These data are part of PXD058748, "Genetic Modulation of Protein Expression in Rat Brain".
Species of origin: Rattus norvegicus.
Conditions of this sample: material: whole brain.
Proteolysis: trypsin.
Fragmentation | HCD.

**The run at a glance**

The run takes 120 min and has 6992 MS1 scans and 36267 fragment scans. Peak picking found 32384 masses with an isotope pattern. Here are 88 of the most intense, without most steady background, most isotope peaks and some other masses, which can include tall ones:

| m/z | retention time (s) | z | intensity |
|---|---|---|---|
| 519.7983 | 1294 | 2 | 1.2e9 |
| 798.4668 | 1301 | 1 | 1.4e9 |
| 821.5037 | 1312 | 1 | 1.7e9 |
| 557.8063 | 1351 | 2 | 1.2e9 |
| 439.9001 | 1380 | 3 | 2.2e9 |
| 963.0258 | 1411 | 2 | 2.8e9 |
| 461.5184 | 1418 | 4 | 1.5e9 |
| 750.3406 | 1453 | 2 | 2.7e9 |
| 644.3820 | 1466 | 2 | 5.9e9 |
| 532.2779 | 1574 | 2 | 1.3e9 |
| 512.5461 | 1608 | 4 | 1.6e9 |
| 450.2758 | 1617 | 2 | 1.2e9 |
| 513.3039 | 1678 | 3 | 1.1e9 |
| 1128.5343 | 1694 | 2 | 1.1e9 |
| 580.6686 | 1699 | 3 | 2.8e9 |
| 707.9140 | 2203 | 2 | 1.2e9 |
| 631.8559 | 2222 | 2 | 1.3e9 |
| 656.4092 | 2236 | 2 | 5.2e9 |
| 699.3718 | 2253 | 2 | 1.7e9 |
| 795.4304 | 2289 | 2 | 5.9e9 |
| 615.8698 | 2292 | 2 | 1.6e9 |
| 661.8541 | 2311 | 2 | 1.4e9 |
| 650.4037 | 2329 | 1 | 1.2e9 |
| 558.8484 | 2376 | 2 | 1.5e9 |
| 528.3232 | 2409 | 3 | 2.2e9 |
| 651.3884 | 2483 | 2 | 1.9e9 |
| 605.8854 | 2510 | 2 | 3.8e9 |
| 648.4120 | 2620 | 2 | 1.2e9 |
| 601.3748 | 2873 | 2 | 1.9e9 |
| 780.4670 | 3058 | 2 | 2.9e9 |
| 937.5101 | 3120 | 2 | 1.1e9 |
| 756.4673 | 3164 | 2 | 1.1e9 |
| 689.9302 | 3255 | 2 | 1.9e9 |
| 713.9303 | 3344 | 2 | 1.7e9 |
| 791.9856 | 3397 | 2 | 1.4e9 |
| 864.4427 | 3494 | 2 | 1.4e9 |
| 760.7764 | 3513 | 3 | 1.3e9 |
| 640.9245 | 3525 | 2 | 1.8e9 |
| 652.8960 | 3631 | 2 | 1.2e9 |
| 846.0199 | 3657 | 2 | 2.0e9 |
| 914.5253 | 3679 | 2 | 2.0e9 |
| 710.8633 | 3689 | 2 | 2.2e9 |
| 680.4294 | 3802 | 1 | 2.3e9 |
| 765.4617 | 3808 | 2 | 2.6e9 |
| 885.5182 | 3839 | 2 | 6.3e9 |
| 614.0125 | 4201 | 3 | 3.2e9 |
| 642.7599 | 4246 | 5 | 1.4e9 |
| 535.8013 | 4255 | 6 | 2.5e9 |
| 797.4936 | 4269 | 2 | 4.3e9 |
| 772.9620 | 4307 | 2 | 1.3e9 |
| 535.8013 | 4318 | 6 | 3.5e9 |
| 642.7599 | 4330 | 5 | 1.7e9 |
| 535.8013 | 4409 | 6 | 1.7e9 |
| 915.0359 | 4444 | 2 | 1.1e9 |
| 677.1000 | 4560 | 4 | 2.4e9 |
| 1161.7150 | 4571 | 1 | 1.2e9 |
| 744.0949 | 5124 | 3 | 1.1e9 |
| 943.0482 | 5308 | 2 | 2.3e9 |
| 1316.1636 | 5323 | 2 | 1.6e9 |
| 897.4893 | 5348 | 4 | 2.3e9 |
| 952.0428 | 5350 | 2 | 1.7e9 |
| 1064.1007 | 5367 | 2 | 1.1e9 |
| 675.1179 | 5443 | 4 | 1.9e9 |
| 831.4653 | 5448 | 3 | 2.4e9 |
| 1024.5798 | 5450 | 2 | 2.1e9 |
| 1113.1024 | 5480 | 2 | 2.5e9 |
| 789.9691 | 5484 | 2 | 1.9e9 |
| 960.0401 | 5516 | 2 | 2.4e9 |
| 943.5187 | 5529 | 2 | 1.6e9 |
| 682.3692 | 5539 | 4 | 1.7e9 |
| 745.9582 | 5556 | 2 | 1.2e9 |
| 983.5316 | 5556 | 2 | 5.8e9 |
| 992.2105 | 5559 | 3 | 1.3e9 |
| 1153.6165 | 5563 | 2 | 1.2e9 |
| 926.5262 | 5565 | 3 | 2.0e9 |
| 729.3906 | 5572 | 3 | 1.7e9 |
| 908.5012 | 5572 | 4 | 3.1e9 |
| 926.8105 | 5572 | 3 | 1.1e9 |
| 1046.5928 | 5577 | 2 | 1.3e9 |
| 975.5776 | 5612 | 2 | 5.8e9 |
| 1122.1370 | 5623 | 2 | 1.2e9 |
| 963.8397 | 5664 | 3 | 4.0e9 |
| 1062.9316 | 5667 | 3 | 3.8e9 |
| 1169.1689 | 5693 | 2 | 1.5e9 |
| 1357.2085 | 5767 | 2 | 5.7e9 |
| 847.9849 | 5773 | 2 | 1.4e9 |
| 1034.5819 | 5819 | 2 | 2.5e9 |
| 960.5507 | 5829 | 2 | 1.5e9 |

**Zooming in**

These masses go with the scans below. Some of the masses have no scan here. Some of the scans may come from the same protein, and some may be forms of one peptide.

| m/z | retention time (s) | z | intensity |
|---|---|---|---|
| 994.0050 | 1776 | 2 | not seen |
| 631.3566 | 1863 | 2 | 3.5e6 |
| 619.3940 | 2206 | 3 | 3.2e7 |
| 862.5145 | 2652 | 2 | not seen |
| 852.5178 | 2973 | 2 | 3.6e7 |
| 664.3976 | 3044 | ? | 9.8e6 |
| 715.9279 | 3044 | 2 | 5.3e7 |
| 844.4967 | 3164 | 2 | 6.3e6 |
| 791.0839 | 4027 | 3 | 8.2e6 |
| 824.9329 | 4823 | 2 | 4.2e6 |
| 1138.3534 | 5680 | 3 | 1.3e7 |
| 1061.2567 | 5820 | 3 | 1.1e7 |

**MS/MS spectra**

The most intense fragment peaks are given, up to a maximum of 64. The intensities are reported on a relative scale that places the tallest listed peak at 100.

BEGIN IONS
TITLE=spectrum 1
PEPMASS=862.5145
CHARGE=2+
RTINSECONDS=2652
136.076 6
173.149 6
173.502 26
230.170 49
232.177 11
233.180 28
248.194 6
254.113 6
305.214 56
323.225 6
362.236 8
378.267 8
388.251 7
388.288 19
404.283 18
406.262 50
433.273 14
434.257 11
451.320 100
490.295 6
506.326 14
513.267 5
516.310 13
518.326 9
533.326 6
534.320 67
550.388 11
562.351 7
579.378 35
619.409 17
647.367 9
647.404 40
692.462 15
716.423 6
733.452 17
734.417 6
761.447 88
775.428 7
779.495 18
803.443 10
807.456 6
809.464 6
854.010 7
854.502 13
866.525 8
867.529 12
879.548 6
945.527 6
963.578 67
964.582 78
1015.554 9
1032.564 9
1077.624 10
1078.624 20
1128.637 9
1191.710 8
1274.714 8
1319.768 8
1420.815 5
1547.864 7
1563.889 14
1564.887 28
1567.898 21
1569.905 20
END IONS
ID: (tmtpro)-TQLNPSSLQK(tmtpro), 99%
Peak labels: 305.21 is tag ion | 378.27 is a1 | 406.26 is b1 | 451.32 is y1 | 506.33 is a2 | 513.27 is int(PSSLQ) | 516.31 is b2-H2O | 534.32 is b2 | 562.35 is y2-NH3 | 579.38 is y2 | 619.41 is a3 | 647.40 is b3 | 692.46 is y3 | 733.45 is a4 | 761.45 is b4 | 779.50 is y4 | 866.53 is y5 | 945.53 is b6 | 963.58 is y6 | 964.58 is y6 13C | 1032.56 is b7 | 1077.62 is y7

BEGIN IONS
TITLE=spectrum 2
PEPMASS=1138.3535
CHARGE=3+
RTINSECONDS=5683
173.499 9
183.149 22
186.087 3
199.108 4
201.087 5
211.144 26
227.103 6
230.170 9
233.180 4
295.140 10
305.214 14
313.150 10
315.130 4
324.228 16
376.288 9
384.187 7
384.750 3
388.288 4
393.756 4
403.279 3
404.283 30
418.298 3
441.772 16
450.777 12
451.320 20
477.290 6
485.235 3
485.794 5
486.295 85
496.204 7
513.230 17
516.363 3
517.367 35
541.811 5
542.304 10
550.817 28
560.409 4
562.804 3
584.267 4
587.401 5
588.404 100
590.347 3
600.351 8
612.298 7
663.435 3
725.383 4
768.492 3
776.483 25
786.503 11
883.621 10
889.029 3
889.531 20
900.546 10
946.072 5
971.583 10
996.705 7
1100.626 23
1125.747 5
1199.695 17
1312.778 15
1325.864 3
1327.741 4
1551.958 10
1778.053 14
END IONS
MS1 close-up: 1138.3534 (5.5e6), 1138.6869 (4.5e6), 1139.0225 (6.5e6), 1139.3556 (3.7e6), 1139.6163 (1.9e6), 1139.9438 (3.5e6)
ID: (tmtpro)-VIAPTNAEVLPILPEPESLELK(tmtpro)K(tmtpro), 99%
Peak labels: 183.15 is int(LP-CO) | 186.09 is int(NA) | 199.11 is int(PT) | 201.09 is int(AE) | 211.14 is int(LP) | 227.10 is int(PE) | 295.14 is int(PTN-H2O) | 305.21 is tag ion | 313.15 is int(PTN) | 315.13 is int(NAE) | 324.23 is int(LPI) | 376.29 is a1 | 384.19 is int(APTN) | 404.28 is b1 | 451.32 is y1 | 513.23 is int(PTNAE) | 517.37 is b2 | 560.41 is a3 | 588.40 is b3 | 612.30 is int(PTNAEV) | 663.44 is y6++ | 768.49 is b5-H2O | 776.48 is y8++ | 786.50 is b5 | 883.62 is y2 | 889.53 is y10++ | 900.55 is b6 | 946.07 is y11++ | 971.58 is b7 | 996.71 is y3 | 1100.63 is b8 | 1125.75 is y4 | 1199.70 is b9 | 1312.78 is b10 | 1325.86 is y6 | 1551.96 is y8 | 1778.05 is y10

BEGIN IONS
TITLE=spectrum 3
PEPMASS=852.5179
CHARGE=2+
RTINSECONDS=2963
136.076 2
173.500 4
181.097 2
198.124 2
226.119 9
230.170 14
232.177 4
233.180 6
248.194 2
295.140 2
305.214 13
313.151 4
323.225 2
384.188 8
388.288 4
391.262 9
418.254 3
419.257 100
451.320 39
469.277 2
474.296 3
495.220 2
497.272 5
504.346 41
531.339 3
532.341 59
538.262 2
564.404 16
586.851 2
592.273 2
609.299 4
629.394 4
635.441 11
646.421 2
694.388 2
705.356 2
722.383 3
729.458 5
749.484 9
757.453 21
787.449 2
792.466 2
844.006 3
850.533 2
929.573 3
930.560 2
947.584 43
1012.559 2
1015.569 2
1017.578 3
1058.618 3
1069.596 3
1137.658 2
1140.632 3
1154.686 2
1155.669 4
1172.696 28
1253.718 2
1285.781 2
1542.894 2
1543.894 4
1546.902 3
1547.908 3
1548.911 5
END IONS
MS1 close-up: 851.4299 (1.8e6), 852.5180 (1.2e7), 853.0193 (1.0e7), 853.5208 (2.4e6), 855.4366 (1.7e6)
ID: (tmtpro)-NIPQPTNALK(tmtpro), 99%
Peak labels: 198.12 is int(PQ-CO) | 226.12 is int(PQ) | 295.14 is int(PTN-H2O) | 305.21 is tag ion | 313.15 is int(PTN) | 384.19 is int(PTNA) | 391.26 is a1 | 419.26 is b1 | 451.32 is y1 | 474.30 is y6++ | 497.27 is int(PTNAL) | 504.35 is a2 | 532.34 is b2 | 538.26 is int(PQPTN) | 564.40 is y2 | 586.85 is y8++ | 609.30 is int(PQPTNA) | 629.39 is b3 | 635.44 is y3 | 729.46 is a4 | 749.48 is y4 | 757.45 is b4 | 844.01 is parent-NH3++ | 850.53 is y5 | 929.57 is y6-H2O | 930.56 is y6-NH3 | 947.58 is y6 | 1058.62 is y7-NH3 | 1069.60 is b7 | 1140.63 is b8 | 1154.69 is y8-H2O | 1155.67 is y8-NH3 | 1172.70 is y8 | 1253.72 is b9 | 1285.78 is y9

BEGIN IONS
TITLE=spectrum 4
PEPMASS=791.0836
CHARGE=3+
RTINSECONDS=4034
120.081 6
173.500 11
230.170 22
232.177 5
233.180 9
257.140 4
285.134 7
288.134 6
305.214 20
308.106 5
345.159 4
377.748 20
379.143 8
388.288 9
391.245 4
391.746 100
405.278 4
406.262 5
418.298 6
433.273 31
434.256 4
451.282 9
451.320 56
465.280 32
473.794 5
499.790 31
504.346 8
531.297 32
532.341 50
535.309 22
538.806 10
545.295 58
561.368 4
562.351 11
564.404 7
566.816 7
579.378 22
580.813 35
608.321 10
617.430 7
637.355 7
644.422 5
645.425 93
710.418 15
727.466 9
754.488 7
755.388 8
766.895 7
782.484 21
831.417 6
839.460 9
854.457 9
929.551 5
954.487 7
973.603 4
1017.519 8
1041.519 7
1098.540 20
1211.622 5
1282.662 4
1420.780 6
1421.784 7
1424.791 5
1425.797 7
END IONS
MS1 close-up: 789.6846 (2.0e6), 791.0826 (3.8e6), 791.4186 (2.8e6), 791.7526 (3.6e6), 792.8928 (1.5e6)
ID: (tmtpro)-QVLHFC(cam)ALGSDEMQK(tmtpro), 99%
Peak labels: 120.08 is F immonium | 257.14 is int(HF-CO) | 285.13 is int(HF) | 305.21 is tag ion | 308.11 is int(FC(cam)) | 345.16 is int(C(cam)AL) | 379.14 is int(FC(cam)A) | 391.75 is b4++ | 405.28 is a1 | 433.27 is b1 | 451.32 is y1 | 465.28 is b5++ | 504.35 is a2 | 532.34 is b2 | 545.30 is b6++ | 561.37 is y2-H2O | 562.35 is y2-NH3 | 579.38 is y2 | 580.81 is b7++ | 617.43 is a3 | 637.36 is b8++ | 645.43 is b3 | 710.42 is y3 | 754.49 is a4 | 766.90 is b11++ | 782.48 is b4 | 831.42 is b12++ | 839.46 is y4 | 929.55 is b5 | 954.49 is y5 | 1041.52 is y6 | 1098.54 is y7 | 1211.62 is y8 | 1282.66 is y9

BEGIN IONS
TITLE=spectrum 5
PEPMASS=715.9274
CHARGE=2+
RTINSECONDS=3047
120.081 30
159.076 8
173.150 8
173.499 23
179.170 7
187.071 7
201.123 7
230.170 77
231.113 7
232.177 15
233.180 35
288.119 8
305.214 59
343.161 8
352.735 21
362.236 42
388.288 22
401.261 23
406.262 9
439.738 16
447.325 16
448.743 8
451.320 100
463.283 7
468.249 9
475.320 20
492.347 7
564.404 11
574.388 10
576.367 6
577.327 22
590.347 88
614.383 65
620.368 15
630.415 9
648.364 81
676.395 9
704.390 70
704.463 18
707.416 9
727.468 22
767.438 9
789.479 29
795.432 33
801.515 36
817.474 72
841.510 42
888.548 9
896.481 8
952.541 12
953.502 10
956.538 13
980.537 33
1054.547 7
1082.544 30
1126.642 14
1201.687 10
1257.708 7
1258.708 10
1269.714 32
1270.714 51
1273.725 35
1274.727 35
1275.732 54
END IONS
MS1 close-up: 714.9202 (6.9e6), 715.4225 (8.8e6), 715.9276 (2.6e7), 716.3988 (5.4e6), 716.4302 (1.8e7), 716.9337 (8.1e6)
ID: (tmtpro)-GLDNLYK(tmtpro), 80%; else (tmtpro)-GLDNIYK(tmtpro), 15%
Peak labels (first sequence): 305.21 is tag ion | 343.16 is int(LDN) | 362.24 is b1 | 447.33 is a2 | 451.32 is y1 | 475.32 is b2 | 590.35 is b3 | 614.38 is y2 | 676.40 is a4 | 704.39 is b4 | 707.42 is parent-NH3++ | 727.47 is y3 | 789.48 is a5 | 817.47 is b5 | 841.51 is y4 | 952.54 is a6 | 956.54 is y5 | 980.54 is b6

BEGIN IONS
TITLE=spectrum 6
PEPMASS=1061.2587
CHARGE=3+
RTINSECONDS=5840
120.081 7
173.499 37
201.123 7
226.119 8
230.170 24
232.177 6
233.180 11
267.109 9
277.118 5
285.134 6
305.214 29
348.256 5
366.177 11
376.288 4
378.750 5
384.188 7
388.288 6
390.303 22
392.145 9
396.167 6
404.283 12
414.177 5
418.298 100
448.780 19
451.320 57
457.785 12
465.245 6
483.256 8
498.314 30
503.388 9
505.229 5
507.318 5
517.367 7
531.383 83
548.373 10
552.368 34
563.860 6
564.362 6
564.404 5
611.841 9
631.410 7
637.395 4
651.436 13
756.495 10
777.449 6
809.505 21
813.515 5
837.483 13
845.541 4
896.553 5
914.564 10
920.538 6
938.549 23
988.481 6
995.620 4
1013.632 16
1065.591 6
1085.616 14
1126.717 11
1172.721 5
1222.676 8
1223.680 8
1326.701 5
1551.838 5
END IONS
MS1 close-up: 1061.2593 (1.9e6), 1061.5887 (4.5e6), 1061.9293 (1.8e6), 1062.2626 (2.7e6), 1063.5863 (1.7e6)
ID: (tmtpro)-LLPQGTVIFEDISIEHFEGTVTK(tmtpro), 99%
Peak labels: 120.08 is F immonium | 201.12 is int(TV) | 226.12 is int(PQ) | 267.11 is int(EH) | 277.12 is int(FE) | 285.13 is int(HF) | 305.21 is tag ion | 384.19 is int(PQGT) | 390.30 is a1 | 392.15 is int(FED) | 396.17 is int(EHF-H2O) | 414.18 is int(EHF) | 418.30 is b1 | 451.32 is y1 | 483.26 is int(PQGTV) | 503.39 is a2 | 505.23 is int(IFED) | 531.38 is b2 | 552.37 is y2 | 611.84 is y8++ | 651.44 is y3 | 756.50 is b4 | 809.51 is y5 | 813.52 is b5 | 896.55 is b6-H2O | 914.56 is b6 | 920.54 is y6-H2O | 938.55 is y6 | 995.62 is b7-H2O | 1013.63 is b7 | 1085.62 is y7 | 1126.72 is b8 | 1222.68 is y8 | 1223.68 is y8 13C | 1551.84 is y11

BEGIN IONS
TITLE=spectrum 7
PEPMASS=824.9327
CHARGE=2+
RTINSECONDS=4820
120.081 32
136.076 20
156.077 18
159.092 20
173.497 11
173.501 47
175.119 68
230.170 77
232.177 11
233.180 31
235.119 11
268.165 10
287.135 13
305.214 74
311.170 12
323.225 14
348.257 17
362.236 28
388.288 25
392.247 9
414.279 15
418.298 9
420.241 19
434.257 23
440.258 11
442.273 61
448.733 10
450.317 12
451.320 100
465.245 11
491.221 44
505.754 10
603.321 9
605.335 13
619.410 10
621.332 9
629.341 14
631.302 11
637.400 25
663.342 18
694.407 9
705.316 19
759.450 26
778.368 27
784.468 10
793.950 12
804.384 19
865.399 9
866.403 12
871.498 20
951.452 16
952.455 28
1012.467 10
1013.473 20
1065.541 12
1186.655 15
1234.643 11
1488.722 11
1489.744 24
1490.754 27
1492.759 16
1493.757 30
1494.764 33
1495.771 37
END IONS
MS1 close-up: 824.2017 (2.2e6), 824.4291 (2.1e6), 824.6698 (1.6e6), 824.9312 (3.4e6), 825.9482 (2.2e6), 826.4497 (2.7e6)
ID: (tmtpro)-GWDDSFWK(tmtpro), 99%
Peak labels: 120.08 is F immonium | 159.09 is W immonium | 305.21 is tag ion | 362.24 is b1 | 451.32 is y1 | 637.40 is y2 | 663.34 is b3 | 778.37 is b4 | 784.47 is y3 | 865.40 is b5 | 871.50 is y4 | 1012.47 is b6

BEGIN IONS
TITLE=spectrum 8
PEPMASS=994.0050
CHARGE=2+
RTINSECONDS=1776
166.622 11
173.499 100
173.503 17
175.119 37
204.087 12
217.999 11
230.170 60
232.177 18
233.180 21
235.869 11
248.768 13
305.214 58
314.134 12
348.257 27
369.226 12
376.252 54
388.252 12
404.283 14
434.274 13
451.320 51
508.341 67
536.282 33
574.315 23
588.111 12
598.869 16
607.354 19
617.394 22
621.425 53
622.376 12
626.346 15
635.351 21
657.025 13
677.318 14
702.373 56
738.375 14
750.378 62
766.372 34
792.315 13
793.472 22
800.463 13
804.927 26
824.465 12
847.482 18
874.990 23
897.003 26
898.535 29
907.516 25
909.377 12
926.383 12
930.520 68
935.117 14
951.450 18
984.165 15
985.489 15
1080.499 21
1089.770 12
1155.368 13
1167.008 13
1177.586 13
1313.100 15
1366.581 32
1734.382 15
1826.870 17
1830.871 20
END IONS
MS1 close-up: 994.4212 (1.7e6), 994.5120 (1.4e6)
ID: (tmtpro)-AC(cam)VDSNENGDLGK(tmtpro), 99%
Peak labels: 305.21 is tag ion | 348.26 is a1 | 376.25 is b1 | 451.32 is y1 | 508.34 is y2 | 536.28 is b2 | 607.35 is a3 | 621.43 is y3 | 635.35 is b3 | 750.38 is b4 | 793.47 is y5 | 907.52 is y6 | 951.45 is b6 | 985.49 is parent-NH3++ | 1080.50 is b7 | 1366.58 is b10

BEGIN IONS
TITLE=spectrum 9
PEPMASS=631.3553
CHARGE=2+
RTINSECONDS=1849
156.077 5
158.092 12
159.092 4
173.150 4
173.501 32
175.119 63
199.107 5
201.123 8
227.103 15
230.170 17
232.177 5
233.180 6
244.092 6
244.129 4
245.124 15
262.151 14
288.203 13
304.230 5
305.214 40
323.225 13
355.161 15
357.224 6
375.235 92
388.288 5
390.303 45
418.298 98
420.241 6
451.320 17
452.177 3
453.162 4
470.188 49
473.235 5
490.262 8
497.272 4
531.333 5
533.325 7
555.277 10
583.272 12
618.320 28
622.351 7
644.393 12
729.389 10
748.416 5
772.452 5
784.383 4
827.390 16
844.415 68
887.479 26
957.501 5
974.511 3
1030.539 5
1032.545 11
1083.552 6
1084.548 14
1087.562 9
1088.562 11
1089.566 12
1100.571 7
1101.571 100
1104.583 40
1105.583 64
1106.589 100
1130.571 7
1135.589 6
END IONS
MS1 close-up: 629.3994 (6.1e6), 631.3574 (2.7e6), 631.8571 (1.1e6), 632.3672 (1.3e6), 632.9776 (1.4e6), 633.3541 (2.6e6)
ID: (tmtpro)-LPEQDISR, 99%
Peak labels: 158.09 is y1-NH3 | 175.12 is y1 | 199.11 is int(PE-CO) | 201.12 is int(IS) | 227.10 is int(PE) | 244.09 is int(QD) | 245.12 is y2-NH3 | 262.15 is y2 | 305.21 is tag ion | 355.16 is int(PEQ) | 357.22 is y3-H2O | 375.24 is y3 | 390.30 is a1 | 418.30 is b1 | 470.19 is int(PEQD) | 473.24 is y4-NH3 | 490.26 is y4 | 583.27 is int(PEQDI) | 618.32 is y5 | 622.35 is parent-H2O++ | 644.39 is b3 | 772.45 is b4 | 827.39 is y7-NH3 | 844.42 is y7 | 887.48 is b5

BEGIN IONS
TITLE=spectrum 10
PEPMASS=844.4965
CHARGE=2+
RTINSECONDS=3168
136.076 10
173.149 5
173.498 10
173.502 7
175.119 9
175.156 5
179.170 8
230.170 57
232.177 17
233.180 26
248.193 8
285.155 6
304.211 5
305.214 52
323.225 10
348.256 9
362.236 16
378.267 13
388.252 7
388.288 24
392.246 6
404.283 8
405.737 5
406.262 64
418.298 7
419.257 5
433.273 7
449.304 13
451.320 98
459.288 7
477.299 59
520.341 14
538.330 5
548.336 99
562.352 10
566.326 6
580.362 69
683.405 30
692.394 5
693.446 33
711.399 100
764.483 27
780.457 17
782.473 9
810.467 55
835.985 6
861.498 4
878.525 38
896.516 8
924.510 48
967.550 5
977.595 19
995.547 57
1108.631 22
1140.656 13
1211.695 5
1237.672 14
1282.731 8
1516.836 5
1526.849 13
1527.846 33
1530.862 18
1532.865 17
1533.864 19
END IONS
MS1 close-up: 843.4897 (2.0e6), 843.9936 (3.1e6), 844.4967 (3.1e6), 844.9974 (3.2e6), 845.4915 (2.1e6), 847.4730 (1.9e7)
ID: (tmtpro)-TAAYVNAIEK(tmtpro), 99%
Peak labels: 136.08 is Y immonium | 285.16 is int(VNA) | 305.21 is tag ion | 378.27 is a1 | 406.26 is b1 | 449.30 is a2 | 451.32 is y1 | 459.29 is b2-H2O | 477.30 is b2 | 520.34 is a3 | 548.34 is b3 | 562.35 is y2-H2O | 580.36 is y2 | 683.41 is a4 | 693.45 is y3 | 711.40 is b4 | 764.48 is y4 | 782.47 is a5 | 810.47 is b5 | 835.99 is parent-NH3++ | 861.50 is y5-NH3 | 878.53 is y5 | 896.52 is a6 | 924.51 is b6 | 967.55 is a7 | 977.60 is y6 | 995.55 is b7 | 1108.63 is b8 | 1140.66 is y7 | 1211.70 is y8 | 1237.67 is b9 | 1282.73 is y9

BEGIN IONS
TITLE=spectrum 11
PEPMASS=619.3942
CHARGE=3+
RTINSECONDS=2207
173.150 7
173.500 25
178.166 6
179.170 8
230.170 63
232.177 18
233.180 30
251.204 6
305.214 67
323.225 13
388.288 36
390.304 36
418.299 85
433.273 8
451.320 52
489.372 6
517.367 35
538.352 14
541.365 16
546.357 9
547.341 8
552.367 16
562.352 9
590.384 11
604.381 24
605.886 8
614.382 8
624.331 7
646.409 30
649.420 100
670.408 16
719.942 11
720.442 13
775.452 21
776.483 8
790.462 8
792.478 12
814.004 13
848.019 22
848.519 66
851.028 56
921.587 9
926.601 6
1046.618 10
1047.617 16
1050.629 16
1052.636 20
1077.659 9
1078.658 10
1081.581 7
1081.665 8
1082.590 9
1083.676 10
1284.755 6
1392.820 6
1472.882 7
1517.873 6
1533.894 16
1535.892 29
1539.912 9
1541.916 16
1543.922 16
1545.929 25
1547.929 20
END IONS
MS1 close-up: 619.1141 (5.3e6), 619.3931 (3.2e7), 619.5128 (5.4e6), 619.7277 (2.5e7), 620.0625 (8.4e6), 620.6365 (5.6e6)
ID: (tmtpro)-LVEEK(tmtpro)PTK(tmtpro), 99%
Peak labels: 305.21 is tag ion | 390.30 is a1 | 418.30 is b1 | 451.32 is y1 | 489.37 is a2 | 517.37 is b2 | 541.37 is y4++ | 552.37 is y2 | 604.38 is b5++ | 605.89 is y5++ | 646.41 is b3 | 649.42 is y3 | 670.41 is y6++ | 719.94 is y7++ | 720.44 is y7++ 13C | 775.45 is b4 | 790.46 is int(VEEK(tmtpro))

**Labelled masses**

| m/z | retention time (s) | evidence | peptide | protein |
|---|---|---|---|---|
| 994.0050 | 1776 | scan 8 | (tmtpro)-AC(cam)VDSNENGDLGK(tmtpro) | Tpp2 |
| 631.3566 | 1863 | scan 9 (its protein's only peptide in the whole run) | (tmtpro)-LPEQDISR | Strn (rests on one peptide) |
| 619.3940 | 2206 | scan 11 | (tmtpro)-LVEEK(tmtpro)PTK(tmtpro) | Tpp2 |
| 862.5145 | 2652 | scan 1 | (tmtpro)-TQLNPSSLQK(tmtpro) | a variant or close relative of Mark2 |
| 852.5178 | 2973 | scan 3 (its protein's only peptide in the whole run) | (tmtpro)-NIPQPTNALK(tmtpro) | Daam1 (rests on one peptide) |
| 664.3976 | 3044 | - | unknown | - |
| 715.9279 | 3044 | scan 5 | (tmtpro)-GLDNLYK(tmtpro) (I or L uncertain) | Exoc1 |
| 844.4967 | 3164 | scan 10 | (tmtpro)-TAAYVNAIEK(tmtpro) | Glud1 |
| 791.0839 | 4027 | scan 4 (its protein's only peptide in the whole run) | (tmtpro)-QVLHFC(cam)ALGSDEMQK(tmtpro) | Iqsec3 (rests on one peptide) |
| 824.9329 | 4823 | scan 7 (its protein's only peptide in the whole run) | (tmtpro)-GWDDSFWK(tmtpro) | Fggy (rests on one peptide) |
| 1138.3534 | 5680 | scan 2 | (tmtpro)-VIAPTNAEVLPILPEPESLELK(tmtpro)K(tmtpro) | Madd |
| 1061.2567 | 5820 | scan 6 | (tmtpro)-LLPQGTVIFEDISIEHFEGTVTK(tmtpro) | Csde1 |

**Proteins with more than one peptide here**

- Scans 8 and 11: 2 peptides of Tripeptidyl-peptidase 2 (Tpp2, Q64560). These scans cover residues 208-220 and 1205-1212 of its 1249 residues.